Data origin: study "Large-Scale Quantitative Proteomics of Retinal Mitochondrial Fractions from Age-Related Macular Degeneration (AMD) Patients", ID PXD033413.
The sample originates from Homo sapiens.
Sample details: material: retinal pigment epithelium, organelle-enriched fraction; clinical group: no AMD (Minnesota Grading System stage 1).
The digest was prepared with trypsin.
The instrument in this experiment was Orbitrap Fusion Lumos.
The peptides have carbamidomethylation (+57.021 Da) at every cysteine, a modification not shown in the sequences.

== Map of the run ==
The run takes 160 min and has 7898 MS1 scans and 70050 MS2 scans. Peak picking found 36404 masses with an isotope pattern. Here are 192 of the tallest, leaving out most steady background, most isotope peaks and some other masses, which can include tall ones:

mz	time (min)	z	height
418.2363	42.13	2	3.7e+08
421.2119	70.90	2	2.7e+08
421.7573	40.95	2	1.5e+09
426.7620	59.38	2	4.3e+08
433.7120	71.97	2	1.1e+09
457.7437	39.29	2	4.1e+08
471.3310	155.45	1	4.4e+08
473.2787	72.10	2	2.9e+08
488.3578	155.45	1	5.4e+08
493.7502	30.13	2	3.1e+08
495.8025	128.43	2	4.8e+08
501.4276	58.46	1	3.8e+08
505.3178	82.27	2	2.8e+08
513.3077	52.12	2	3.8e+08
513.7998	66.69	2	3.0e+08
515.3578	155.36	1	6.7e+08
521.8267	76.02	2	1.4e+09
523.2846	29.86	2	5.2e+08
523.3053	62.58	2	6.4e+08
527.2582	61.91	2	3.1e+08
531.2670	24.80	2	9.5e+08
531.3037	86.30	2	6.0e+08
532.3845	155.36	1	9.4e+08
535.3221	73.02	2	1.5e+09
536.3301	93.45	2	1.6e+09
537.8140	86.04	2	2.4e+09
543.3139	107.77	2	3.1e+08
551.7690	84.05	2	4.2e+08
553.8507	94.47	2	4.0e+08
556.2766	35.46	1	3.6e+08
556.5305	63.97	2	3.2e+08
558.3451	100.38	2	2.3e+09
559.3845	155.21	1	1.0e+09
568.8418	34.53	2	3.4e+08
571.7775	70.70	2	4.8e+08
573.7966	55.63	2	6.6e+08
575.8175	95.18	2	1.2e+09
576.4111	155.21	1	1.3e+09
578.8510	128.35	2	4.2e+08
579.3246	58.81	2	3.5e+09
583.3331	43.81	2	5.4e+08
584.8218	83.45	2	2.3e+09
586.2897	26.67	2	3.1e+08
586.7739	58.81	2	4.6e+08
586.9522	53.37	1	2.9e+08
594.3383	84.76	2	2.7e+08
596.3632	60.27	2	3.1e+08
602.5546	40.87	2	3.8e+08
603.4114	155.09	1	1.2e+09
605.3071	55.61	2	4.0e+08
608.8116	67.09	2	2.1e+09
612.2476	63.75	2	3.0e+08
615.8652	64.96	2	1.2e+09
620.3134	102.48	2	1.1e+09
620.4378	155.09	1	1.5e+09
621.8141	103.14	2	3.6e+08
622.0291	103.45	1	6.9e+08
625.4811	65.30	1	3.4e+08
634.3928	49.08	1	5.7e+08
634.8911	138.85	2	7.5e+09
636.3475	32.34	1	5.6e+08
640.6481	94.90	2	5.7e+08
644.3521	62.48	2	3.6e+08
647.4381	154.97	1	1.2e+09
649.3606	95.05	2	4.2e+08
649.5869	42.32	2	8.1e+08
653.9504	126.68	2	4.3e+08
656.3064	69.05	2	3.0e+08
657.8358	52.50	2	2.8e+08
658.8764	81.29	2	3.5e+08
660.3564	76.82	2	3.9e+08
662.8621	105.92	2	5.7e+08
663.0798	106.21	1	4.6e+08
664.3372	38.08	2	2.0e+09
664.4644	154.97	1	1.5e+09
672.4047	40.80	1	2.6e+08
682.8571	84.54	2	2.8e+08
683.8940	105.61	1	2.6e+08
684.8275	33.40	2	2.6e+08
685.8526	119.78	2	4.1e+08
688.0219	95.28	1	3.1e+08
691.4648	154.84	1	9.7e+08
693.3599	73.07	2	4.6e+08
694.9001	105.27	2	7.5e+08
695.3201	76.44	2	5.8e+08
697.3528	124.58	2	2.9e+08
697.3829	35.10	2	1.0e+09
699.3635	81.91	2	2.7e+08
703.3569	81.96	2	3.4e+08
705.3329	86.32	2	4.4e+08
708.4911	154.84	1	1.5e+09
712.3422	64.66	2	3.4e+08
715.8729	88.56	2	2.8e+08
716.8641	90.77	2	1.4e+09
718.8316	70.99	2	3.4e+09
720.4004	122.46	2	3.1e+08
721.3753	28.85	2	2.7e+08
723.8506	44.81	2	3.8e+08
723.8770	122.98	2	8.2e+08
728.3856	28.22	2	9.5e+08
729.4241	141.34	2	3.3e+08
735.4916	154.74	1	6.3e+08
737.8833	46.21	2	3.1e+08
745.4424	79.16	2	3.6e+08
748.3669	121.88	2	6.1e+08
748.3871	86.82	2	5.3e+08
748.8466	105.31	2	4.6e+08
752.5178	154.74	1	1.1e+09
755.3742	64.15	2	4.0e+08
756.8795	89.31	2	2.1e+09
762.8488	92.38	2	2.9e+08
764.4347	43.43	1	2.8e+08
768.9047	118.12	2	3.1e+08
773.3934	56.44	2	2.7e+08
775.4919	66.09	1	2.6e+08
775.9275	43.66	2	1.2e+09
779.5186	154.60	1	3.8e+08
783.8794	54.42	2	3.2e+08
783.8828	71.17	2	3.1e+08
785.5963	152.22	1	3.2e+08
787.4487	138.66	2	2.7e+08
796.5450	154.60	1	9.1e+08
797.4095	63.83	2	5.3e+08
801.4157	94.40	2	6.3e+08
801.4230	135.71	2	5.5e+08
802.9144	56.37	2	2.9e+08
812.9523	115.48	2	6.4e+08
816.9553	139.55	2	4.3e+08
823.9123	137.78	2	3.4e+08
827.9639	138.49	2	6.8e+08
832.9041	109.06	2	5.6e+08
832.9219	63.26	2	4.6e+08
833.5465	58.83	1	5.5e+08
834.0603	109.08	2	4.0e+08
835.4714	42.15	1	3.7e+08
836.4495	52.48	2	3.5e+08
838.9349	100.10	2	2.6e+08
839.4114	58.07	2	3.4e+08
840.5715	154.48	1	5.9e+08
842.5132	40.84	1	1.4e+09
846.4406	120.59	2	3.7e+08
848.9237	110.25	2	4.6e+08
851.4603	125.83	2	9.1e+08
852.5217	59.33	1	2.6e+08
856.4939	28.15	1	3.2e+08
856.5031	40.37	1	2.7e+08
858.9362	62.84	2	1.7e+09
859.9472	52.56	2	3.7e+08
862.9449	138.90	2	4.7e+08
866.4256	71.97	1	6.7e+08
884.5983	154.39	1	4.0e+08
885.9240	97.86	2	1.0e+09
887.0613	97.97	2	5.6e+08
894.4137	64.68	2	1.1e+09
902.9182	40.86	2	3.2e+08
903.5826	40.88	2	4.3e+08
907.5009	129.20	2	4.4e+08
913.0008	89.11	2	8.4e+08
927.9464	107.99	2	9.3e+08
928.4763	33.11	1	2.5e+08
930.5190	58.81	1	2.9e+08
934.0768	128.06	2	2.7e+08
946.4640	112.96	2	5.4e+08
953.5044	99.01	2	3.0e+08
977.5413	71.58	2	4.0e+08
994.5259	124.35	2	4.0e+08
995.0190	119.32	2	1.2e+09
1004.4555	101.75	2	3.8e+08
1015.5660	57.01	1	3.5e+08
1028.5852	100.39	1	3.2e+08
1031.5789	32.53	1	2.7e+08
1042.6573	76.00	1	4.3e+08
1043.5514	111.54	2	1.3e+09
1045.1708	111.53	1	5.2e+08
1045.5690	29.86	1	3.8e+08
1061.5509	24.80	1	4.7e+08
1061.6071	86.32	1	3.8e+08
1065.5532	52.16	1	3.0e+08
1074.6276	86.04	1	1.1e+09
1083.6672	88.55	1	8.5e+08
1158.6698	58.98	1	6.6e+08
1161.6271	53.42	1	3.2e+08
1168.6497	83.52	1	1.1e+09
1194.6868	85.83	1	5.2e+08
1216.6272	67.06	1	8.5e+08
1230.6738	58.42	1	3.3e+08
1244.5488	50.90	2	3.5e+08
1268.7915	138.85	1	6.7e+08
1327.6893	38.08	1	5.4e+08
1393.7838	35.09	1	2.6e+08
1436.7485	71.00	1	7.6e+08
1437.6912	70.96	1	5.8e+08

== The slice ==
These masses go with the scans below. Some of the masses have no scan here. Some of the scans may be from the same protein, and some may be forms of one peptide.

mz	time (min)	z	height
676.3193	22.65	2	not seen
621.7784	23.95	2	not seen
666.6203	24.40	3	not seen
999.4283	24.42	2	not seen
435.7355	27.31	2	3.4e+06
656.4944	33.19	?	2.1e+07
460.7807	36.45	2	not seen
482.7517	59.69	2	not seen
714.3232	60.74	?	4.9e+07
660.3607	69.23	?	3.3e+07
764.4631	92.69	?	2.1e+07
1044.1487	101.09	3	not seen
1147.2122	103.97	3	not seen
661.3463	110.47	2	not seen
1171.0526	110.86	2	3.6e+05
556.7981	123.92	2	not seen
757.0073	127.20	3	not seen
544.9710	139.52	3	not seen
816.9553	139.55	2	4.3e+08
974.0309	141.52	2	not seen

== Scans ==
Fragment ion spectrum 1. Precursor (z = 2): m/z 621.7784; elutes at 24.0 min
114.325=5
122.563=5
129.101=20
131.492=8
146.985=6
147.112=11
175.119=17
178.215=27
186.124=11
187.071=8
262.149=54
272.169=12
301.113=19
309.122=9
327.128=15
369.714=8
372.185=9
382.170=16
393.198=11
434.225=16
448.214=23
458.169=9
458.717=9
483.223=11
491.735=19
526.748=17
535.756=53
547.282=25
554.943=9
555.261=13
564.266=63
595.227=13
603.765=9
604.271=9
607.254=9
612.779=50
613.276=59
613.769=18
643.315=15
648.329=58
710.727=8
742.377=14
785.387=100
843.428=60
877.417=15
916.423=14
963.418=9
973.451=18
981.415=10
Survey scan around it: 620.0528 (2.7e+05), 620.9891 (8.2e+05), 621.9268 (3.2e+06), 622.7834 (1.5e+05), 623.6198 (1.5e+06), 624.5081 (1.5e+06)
Peak labels:
175.119: y1
187.071: internal-GE
262.149: y2
309.122: b4-H2O
327.128: b4
393.198: y7^2
448.214: y4
458.169: b5
458.717: y8^2
526.748: y10-H2O^2
535.756: y10^2
547.282: y5
555.261: y11-H2O^2
564.266: y11^2
595.227: b6
612.779: precursor-H2O^2
613.276: precursor-H2O^2 isotope
648.329: y6
785.387: y7
916.423: y8
973.451: y9
981.415: b10
Candidate peptides:
1) N(deam)GPGMHTVGESR 99%
From: Beta,beta-carotene 15,15'-dioxygenase (BCO1, Q9HAY6)

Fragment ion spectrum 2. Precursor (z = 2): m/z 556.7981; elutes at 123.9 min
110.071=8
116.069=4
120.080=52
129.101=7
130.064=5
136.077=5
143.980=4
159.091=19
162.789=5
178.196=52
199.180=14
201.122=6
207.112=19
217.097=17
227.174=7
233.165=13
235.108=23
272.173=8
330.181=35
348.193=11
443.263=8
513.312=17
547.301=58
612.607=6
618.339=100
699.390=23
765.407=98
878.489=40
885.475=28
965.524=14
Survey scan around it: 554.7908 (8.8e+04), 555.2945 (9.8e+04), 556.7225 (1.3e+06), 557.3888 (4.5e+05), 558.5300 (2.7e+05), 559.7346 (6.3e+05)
Peak labels:
120.080: Imm-F
201.122: internal-SL
207.112: a2
217.097: b2-H2O
235.108: b2
330.181: b3-H2O
348.193: b3
547.301: y5
618.339: y6
765.407: y7
878.489: y8
965.524: y9
Candidate peptides:
1) FSLFAGGMLR(me) 80%
From: Transmembrane emp24 domain-containing protein 9 (TMED9, Q9BVK6), if the peptide is right

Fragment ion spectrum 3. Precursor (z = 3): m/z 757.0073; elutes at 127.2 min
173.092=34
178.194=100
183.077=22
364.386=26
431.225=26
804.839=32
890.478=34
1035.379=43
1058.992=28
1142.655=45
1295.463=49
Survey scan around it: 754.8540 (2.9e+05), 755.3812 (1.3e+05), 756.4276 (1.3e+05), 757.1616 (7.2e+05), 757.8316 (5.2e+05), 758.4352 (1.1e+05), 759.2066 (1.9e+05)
Peak labels:
173.092: a2
183.077: b2-H2O
804.839: y13^2
1035.379: y8
1295.463: y10
Candidate peptides:
1) EALYALTVLEMCMNHCGEK 60%
From: ADP-ribosylation factor-binding protein GGA2 (GGA2, Q9UJY4), if the peptide is right

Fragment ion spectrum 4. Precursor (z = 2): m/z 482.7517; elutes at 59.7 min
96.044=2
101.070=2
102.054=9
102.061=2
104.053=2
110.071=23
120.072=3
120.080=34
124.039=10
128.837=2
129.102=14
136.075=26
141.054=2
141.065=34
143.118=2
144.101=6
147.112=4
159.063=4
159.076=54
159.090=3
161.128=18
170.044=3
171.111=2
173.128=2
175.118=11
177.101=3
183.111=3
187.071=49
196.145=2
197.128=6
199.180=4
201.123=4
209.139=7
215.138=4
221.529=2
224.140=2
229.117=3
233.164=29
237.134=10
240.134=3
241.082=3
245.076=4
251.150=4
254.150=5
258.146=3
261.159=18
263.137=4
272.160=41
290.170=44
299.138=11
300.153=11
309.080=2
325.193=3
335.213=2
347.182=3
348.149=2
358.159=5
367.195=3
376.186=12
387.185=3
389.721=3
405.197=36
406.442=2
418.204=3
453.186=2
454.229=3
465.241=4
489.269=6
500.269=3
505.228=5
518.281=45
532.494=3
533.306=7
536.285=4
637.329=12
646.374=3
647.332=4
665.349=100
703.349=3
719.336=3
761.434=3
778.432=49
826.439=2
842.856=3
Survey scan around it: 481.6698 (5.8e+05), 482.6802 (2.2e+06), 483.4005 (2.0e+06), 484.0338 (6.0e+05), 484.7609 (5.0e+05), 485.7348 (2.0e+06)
Peak labels:
102.054: Imm-E
120.080: Imm-F
129.102: y1-H2O
147.112: y1
159.076: a2
187.071: b2
201.123: internal-LD-CO
229.117: internal-LD
233.164: internal-IF-CO
261.159: internal-IF
272.160: a3
290.170: y2
300.153: b3
376.186: internal-FLD
387.185: y3-H2O
389.721: y6^2
405.197: y3
489.269: internal-IFLD
500.269: y4-H2O
518.281: y4
647.332: y5-H2O
665.349: y5
778.432: y6
Candidate peptides:
1) GEIFLDE(me)K 65%
2) GEIFLDEK(me) 25%
The doubt is over which residue is modified.
From: Peroxiredoxin-like 2A (PRXL2A, Q9BRX8)

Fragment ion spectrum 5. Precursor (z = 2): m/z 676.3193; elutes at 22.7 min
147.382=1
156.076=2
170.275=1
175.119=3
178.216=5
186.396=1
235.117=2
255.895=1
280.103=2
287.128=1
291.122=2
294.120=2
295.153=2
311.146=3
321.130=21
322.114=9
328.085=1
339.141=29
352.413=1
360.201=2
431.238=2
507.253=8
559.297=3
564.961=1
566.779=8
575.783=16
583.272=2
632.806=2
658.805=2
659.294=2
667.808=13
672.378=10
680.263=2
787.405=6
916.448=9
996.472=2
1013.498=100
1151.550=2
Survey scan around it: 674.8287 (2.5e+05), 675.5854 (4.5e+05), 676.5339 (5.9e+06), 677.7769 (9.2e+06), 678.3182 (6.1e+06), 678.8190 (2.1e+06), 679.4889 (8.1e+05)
Peak labels:
175.119: y1
235.117: internal-HP
311.146: a3
321.130: b3-H2O
322.114: b3-NH3
339.141: b3
360.201: y3
431.238: y4
507.253: y9^2
559.297: y5
566.779: y10-H2O^2
575.783: y10^2
583.272: internal-PEDLQ
632.806: y11^2
667.808: precursor-NH3^2
672.378: y6
680.263: b6
787.405: y7
916.448: y8
996.472: y9-NH3
1013.498: y9
Candidate peptides:
1) SNHPEDLQAANR 99%
From: ADP-ribosylation factor-binding protein GGA2 (GGA2, Q9UJY4)

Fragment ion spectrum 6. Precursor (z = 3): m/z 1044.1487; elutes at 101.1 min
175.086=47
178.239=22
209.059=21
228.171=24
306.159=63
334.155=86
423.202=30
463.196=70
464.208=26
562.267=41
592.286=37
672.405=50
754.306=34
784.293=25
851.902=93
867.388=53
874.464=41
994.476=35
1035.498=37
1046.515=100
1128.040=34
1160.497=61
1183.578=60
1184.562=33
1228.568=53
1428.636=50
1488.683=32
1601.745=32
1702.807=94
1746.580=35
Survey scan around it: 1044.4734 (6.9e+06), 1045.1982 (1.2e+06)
Peak labels:
306.159: a2
334.155: b2
423.202: internal-HGID
463.196: b3
562.267: b4
592.286: y10^2
672.405: y5
851.902: y15^2
874.464: y7
994.476: y18^2
1046.515: y9
1183.578: y10
1228.568: y22^2
1428.636: b12
1702.807: y15
Candidate peptides:
1) FWEVISDEHGIDPTGTYHGDSDLQLE(me)R 25%
2) FWEVISDEHGIDPTGTYHGDSDLQLER(me) 10%
The doubt is over which residue is modified.
From: Tubulin beta-4B chain (TUBB4B, P68371) (or a close relative), if the peptide is right

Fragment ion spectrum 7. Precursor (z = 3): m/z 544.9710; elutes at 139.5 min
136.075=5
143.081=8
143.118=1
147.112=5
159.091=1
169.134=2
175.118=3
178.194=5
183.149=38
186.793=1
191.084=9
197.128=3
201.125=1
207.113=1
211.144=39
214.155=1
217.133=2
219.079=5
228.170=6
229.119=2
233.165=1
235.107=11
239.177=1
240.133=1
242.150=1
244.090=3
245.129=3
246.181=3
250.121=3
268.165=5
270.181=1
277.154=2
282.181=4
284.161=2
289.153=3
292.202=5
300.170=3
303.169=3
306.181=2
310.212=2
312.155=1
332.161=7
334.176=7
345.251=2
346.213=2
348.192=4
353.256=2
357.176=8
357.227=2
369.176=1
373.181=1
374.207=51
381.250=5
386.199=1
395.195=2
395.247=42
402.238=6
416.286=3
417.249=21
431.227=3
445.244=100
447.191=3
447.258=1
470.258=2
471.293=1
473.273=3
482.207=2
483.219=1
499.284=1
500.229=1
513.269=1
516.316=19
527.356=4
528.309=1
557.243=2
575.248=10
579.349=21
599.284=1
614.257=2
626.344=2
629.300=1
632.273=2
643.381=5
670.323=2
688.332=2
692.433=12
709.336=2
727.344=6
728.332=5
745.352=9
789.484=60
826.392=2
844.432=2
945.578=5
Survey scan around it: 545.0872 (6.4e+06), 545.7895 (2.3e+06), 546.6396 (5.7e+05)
Peak labels:
136.075: Imm-Y
147.112: y1
191.084: a2
219.079: b2
228.170: y2-H2O
246.181: y2
270.181: internal-LGV
310.212: internal-VPL
332.161: b3
334.176: internal-YAV
345.251: y3
348.192: internal-LYA
357.176: internal-LDQ
374.207: internal-PLY
395.247: y7^2
416.286: y4
445.244: internal-PLYA
447.191: b4
447.258: internal-LYAV
470.258: internal-LDQL
473.273: internal-VPLY
557.243: b5-H2O
575.248: b5
579.349: y5
643.381: internal-PLYAVV
670.323: b6-H2O
688.332: b6
692.433: y6
727.344: b7-H2O
728.332: b7-NH3
745.352: b7
789.484: y7
945.578: y9
Candidate peptides:
1) SMLDQLGVPLYAVVK 99%
From: Peroxiredoxin-like 2A (PRXL2A, Q9BRX8)

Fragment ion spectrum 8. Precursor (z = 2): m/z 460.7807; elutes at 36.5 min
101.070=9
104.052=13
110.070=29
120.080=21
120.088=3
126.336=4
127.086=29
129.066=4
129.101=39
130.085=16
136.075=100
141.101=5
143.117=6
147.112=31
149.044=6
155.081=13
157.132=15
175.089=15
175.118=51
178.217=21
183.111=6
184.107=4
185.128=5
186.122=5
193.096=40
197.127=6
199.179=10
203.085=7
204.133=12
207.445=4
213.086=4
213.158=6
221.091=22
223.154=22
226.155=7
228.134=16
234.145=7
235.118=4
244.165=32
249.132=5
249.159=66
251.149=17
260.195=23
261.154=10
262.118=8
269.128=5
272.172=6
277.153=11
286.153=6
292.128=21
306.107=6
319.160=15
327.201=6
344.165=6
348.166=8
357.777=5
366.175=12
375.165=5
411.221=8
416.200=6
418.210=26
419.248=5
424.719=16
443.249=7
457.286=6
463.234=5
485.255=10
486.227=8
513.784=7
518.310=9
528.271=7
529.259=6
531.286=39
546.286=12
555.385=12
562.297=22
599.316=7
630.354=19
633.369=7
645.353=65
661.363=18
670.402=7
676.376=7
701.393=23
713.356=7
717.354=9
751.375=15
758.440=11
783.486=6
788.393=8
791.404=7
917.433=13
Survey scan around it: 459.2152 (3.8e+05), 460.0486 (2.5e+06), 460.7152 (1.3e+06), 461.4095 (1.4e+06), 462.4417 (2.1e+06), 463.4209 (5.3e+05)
Peak labels:
110.070: Imm-H
129.101: y1-H2O
130.085: y1-NH3
147.112: y1
223.154: a2
251.149: b2
260.195: y2
348.166: b3-H2O
366.175: b3
463.234: b4
555.385: y5
562.297: b5
633.369: a6
661.363: b6
670.402: y6
783.486: y7
Candidate peptides:
1) HIDPVVLK 99%
From: COMM domain-containing protein 3 (COMMD3, Q9UBI1)

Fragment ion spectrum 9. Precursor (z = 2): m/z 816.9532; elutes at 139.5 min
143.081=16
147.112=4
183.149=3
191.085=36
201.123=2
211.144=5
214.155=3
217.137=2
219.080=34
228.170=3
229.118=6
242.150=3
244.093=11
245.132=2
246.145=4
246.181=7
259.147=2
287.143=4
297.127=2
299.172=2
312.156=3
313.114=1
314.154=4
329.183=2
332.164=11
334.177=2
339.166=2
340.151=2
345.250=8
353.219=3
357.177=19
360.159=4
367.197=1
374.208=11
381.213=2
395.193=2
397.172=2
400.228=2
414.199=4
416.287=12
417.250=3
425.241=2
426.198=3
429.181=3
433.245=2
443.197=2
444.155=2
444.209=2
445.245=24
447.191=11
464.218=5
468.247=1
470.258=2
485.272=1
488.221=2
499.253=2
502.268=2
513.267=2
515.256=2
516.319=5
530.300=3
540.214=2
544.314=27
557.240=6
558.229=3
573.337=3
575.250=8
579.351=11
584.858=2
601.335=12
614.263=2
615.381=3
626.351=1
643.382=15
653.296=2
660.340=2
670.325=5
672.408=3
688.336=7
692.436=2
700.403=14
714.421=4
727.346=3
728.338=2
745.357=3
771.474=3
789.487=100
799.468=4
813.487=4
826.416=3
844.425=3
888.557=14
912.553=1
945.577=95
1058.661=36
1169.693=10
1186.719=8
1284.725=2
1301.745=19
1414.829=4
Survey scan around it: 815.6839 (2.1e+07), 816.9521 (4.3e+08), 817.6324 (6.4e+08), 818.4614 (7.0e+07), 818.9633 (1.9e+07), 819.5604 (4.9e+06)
Same neutral mass as scan 7, in a different charge state and at about the same time. Recurring here: scan 7's y1, y2, y3, y4, y5, y6, y7 and y9.
Peak labels:
147.112: y1
183.149: internal-PL-CO
191.085: a2
201.123: internal-LD-CO
211.144: internal-PL
214.155: internal-QL-CO
217.137: internal-ML-CO
219.080: b2
228.170: y2-H2O
229.118: internal-LD
242.150: internal-QL
244.093: internal-DQ
245.132: internal-ML
246.181: y2
299.172: internal-QLG
314.154: b3-H2O
332.164: b3
334.177: internal-YAV
345.250: y3
357.177: internal-LDQ
360.159: internal-MLD
374.208: internal-PLY
414.199: internal-DQLG
416.287: y4
429.181: b4-H2O
433.245: internal-YAVV
445.245: internal-PLYA
447.191: b4
470.258: internal-LDQL
488.221: internal-MLDQ
544.314: internal-PLYAV
557.240: b5-H2O
558.229: b5-NH3
575.250: b5
579.351: y5
643.382: internal-PLYAVV
660.340: a6
670.325: b6-H2O
688.336: b6
692.436: y6
727.346: b7-H2O
745.357: b7
789.487: y7
826.416: b8-H2O
844.425: b8
888.557: y8
945.577: y9
1058.661: y10
1169.693: y11-NH3
1186.719: y11
1284.725: y12-NH3
1301.745: y12
1414.829: y13
Candidate peptides:
1) SMLDQLGVPLYAVVK 99%
From: Peroxiredoxin-like 2A (PRXL2A, Q9BRX8)

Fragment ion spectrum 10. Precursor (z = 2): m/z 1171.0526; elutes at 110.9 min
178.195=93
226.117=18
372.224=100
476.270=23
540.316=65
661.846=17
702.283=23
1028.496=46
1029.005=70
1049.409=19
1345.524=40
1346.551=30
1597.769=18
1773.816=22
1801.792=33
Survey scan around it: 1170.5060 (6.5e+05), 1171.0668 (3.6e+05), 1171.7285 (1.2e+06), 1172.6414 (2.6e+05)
Peak labels:
226.117: internal-APG
372.224: y4
540.316: y6
702.283: b5
1345.524: b10
1801.792: b14
Candidate peptides:
1) WREDDCWPAEPLFVPAPGAK 60%
From: Beta,beta-carotene 15,15'-dioxygenase (BCO1, Q9HAY6), if the peptide is right

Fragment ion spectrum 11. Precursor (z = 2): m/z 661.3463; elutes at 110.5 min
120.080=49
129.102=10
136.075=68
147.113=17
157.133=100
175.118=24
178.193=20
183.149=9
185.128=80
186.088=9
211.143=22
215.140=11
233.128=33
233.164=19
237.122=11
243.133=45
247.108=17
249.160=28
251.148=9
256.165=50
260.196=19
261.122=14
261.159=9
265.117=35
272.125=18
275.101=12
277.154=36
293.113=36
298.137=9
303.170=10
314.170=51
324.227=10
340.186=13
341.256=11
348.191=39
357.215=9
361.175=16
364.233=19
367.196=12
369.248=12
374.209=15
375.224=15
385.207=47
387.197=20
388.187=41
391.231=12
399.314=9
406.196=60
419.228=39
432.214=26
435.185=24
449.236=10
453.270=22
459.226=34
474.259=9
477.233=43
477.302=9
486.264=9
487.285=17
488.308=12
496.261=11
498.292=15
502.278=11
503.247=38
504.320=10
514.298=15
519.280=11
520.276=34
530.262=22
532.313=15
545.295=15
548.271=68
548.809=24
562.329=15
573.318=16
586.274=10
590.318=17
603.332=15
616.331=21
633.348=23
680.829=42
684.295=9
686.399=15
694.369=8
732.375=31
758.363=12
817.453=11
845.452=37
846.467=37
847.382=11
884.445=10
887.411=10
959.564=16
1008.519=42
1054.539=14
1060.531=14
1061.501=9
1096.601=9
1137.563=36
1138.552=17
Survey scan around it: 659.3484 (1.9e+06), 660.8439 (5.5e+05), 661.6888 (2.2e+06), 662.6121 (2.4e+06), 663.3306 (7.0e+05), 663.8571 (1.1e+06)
Peak labels:
129.102: y1-H2O
136.075: Imm-Y
147.113: y1
157.133: a2
185.128: b2
260.196: y2
314.170: b3
357.215: y3-H2O
375.224: y3
388.187: internal-LEY-H2O
406.196: internal-LEY
449.236: a4
459.226: b4-H2O
477.233: b4
488.308: y4
519.280: internal-LEYL
590.318: b5
603.332: y5
732.375: y6
845.452: y7
1008.519: y8
1137.563: y9
Candidate peptides:
1) ALEYLEDIDLK 99%
From: Peroxiredoxin-like 2A (PRXL2A, Q9BRX8)

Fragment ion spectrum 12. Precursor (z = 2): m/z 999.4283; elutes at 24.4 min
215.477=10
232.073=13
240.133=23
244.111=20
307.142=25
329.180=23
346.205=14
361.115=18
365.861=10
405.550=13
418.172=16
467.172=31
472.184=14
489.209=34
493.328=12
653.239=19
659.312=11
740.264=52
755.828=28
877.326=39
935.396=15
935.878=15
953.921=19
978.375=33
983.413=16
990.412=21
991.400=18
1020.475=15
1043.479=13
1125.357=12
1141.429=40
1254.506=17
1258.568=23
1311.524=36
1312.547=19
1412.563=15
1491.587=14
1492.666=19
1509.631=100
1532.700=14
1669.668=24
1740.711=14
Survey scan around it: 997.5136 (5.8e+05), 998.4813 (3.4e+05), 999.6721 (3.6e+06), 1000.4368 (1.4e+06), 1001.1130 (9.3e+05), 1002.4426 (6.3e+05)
Peak labels:
232.073: internal-AC
240.133: b2-H2O
307.142: y2
329.180: b3
361.115: internal-EAC
467.172: y3
472.184: b4-NH3
489.209: b4
653.239: y5
740.264: y6
877.326: y7
935.396: y16^2
978.375: y8
990.412: precursor-H2O^2
1020.475: b9
1141.429: y9
1254.506: y10
1258.568: b11
1311.524: y11
1412.563: y12
1509.631: y13
1669.668: y14
1740.711: y15
Candidate peptides:
1) KEACPTGLYTHSGECCK 99%
From: Tumor necrosis factor receptor superfamily member 16 (NGFR, P08138)

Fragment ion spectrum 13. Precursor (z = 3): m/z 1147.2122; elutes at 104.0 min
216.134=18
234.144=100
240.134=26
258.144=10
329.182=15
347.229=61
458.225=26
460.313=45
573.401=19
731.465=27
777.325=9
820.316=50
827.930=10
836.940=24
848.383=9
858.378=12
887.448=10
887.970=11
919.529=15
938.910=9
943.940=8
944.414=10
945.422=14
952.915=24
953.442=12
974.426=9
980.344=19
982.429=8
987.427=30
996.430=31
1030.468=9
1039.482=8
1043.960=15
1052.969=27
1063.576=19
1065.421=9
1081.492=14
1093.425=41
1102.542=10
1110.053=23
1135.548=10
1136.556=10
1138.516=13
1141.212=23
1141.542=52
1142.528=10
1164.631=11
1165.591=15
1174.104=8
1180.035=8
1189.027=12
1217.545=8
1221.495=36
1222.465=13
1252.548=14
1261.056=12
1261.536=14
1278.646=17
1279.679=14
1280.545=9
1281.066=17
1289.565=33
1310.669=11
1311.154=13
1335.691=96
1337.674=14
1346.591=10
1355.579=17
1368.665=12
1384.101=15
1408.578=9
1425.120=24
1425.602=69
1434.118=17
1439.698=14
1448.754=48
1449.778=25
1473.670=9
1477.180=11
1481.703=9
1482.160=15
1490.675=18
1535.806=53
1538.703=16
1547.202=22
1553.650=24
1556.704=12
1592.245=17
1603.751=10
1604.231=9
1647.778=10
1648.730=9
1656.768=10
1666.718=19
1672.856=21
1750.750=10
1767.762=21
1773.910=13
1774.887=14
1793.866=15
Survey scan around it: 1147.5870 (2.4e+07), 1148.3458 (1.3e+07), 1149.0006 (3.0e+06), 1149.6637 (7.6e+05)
Peak labels:
216.134: y2-H2O
234.144: y2
240.134: b2-H2O
258.144: b2
329.182: b3
347.229: y3
458.225: b4
460.313: y4
573.401: y5
731.465: y7
777.325: b13^2
820.316: b7
827.930: y18-H2O^2
836.940: y18^2
887.448: y19^2
919.529: y9
944.414: b16-NH3^2
952.915: b16^2
980.344: b8
987.427: b17-H2O^2
996.430: b17^2
1043.960: b18-H2O^2
1052.969: b18^2
1063.576: y11
1081.492: b19^2
1093.425: b9
1138.516: b21^2
1141.212: precursor-H2O^3
1141.542: precursor-NH3^3
1164.631: y12
1165.591: y24-NH3^2
1174.104: y24^2
1180.035: b22-H2O^2
1189.027: b22^2
1217.545: b23^2
1221.495: b10
1252.548: b24-NH3^2
1261.056: b24^2
1280.545: b25-H2O^2
1281.066: b25-NH3^2
1289.565: b25^2
1310.669: y26^2
1335.691: y15
1346.591: b26-NH3^2
1425.120: b28-H2O^2
1434.118: b28^2
1482.160: b29-NH3^2
1490.675: b29^2
1535.806: y17
1538.703: b30-NH3^2
1547.202: b30^2
1553.650: b13
1603.751: b31^2
1666.718: b14
1672.856: y18
1750.750: b15-NH3
1767.762: b15
1773.910: y19
Candidate peptides:
1) KEAESCDCLQGFQLTHSLGGGTGSGMGTLLISK 70%
2) KEAESCDCLQGFQLTHSLGGGTGSGMGTLLLSK 30%
These differ only by I and L, which have the same mass.
From: Tubulin beta-4B chain (TUBB4B, P68371) (or a close relative)

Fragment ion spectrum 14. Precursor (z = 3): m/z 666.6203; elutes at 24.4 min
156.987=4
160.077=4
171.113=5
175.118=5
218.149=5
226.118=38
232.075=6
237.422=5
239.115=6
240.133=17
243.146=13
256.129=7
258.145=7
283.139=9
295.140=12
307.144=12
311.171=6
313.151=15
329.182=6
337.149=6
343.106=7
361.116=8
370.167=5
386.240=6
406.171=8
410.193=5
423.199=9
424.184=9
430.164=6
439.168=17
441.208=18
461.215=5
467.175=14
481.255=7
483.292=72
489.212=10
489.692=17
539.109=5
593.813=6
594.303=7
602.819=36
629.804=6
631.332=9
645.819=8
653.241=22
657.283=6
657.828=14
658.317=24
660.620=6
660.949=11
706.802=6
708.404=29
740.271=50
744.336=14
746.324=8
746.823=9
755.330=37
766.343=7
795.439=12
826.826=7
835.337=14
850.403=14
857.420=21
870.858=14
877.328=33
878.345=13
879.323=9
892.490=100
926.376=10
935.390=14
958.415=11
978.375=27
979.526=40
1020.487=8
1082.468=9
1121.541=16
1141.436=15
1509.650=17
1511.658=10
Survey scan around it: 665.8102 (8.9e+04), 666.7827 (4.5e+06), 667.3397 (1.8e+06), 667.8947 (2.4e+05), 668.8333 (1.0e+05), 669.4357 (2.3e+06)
Same neutral mass as scan 12, at another charge and at about the same time. Recurring here: that scan's y3, y5, y6, y7, y8, y9, y13 and y16^2.
Peak labels:
171.113: internal-GL
232.075: internal-AC
239.115: internal-TH
240.133: b2-H2O
256.129: internal-PTG
258.145: b2
307.144: y2
311.171: b3-H2O
329.182: b3
343.106: internal-EAC-H2O
361.116: internal-EAC
430.164: y7-H2O^2
439.168: y7^2
461.215: a4
467.175: y3
489.212: b4
489.692: y8^2
629.804: b11^2
653.241: y5
660.620: precursor-H2O^3
660.949: precursor-NH3^3
706.802: y12^2
740.271: y6
744.336: b7
746.324: y13-H2O^2
746.823: y13-NH3^2
755.330: y13^2
766.343: b14^2
826.826: y14-NH3^2
835.337: y14^2
857.420: b8
870.858: y15^2
877.328: y7
926.376: b16^2
935.390: y16^2
978.375: y8
1020.487: b9
1121.541: b10
1141.436: y9
1509.650: y13
Candidate peptides:
1) KEACPTGLYTHSGECCK 99%
From: Tumor necrosis factor receptor superfamily member 16 (NGFR, P08138)

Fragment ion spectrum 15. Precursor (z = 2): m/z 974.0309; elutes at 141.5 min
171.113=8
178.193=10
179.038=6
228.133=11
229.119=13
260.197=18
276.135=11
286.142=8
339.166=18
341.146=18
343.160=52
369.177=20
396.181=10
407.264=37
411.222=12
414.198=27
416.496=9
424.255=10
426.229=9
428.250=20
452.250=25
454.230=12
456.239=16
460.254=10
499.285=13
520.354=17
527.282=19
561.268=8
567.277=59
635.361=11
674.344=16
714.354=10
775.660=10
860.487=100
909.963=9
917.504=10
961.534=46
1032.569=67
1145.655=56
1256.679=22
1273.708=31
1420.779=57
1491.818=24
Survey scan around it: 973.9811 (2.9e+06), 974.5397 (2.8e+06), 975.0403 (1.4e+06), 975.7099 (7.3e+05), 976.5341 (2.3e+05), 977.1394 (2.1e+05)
Peak labels:
171.113: internal-GL
228.133: b3
229.119: internal-LD
260.197: y2
276.135: internal-FQ
286.142: internal-GLD
341.146: internal-PNE
343.160: b4
407.264: y3
454.230: internal-PNEI
460.254: internal-LAFQ
499.285: a6
520.354: y4
527.282: b6
674.344: b7
860.487: y7
961.534: y8
1032.569: y9
1145.655: y10
1256.679: y11-NH3
1273.708: y11
1420.779: y12
1491.818: y13
Candidate peptides:
1) GGLDLAFQLATPNEIFLK 99%
From: Ufm1-specific protease 2 (UFSP2, Q9NUQ7)

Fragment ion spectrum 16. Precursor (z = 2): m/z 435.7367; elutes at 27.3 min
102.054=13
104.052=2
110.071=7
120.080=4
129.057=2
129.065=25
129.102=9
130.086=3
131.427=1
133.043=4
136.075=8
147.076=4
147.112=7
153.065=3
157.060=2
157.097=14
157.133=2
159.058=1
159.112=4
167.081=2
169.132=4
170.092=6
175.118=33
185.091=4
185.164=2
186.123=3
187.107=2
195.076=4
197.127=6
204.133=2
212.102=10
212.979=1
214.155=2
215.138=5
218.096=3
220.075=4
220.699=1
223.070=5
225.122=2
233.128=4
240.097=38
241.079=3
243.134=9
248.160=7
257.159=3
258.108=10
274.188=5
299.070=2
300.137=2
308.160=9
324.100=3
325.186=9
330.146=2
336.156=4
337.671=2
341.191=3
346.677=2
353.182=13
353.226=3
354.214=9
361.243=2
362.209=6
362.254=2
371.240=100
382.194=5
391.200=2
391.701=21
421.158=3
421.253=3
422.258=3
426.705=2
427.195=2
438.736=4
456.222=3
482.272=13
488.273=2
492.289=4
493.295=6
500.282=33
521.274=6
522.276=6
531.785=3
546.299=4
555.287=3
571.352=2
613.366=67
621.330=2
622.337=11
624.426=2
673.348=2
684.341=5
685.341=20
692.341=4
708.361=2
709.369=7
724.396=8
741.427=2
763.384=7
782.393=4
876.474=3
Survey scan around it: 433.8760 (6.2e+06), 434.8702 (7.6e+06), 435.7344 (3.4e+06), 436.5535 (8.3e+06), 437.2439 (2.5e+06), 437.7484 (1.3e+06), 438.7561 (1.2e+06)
Peak labels:
102.054: a1
169.132: internal-PV-CO
175.118: y1
197.127: internal-PV
215.138: internal-LE-CO
225.122: internal-LE-H2O
240.097: b2-H2O
241.079: b2-NH3
243.134: internal-LE
257.159: y2-NH3
258.108: b2
274.188: y2
353.182: b3-H2O
354.214: y3-NH3
362.209: y6-H2O^2
371.240: y3
482.272: y4-H2O
500.282: y4
613.366: y5
724.396: y6-NH3
741.427: y6
Candidate peptides:
1) EQLEPVR 99%
From: Beta,beta-carotene 15,15'-dioxygenase (BCO1, Q9HAY6)

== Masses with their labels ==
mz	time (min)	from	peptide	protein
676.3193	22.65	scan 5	SNHPEDLQAANR	GGA2
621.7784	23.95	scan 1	N(deam)GPGMHTVGESR	BCO1
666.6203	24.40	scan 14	KEACPTGLYTHSGECCK	NGFR
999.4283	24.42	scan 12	KEACPTGLYTHSGECCK	NGFR
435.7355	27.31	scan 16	EQLEPVR	BCO1
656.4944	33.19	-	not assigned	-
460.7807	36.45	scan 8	HIDPVVLK	COMMD3
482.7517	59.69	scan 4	GEIFLDE(me)K (site uncertain)	PRXL2A
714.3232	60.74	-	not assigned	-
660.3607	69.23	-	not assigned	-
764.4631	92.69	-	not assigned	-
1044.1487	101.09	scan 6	FWEVISDEHGIDPTGTYHGDSDLQLE(me)R (only a guess)	TUBB4B (or a close relative), if the peptide is right
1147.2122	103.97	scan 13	KEAESCDCLQGFQLTHSLGGGTGSGMGTLLISK (I or L uncertain)	TUBB4B (or a close relative)
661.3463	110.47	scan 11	ALEYLEDIDLK	PRXL2A
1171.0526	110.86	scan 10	WREDDCWPAEPLFVPAPGAK (uncertain)	BCO1, if the peptide is right
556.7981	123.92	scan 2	FSLFAGGMLR(me) (uncertain)	TMED9, if the peptide is right
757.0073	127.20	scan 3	EALYALTVLEMCMNHCGEK (uncertain)	GGA2, if the peptide is right
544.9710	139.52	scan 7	SMLDQLGVPLYAVVK	PRXL2A
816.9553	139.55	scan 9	SMLDQLGVPLYAVVK	PRXL2A
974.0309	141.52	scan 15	GGLDLAFQLATPNEIFLK	UFSP2

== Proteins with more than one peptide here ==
- Scans 1 and 16: 2 peptides of Beta,beta-carotene 15,15'-dioxygenase (BCO1, Q9HAY6). These scans cover residues 11-17 and 35-46 of its 547 residues. Scan 10 may belong here too.
- Scans 4, 7, 9 and 11: 3 peptides of Peroxiredoxin-like 2A (PRXL2A, Q9BRX8). These scans cover residues 45-55, 100-114 and 130-137 of its 229 residues.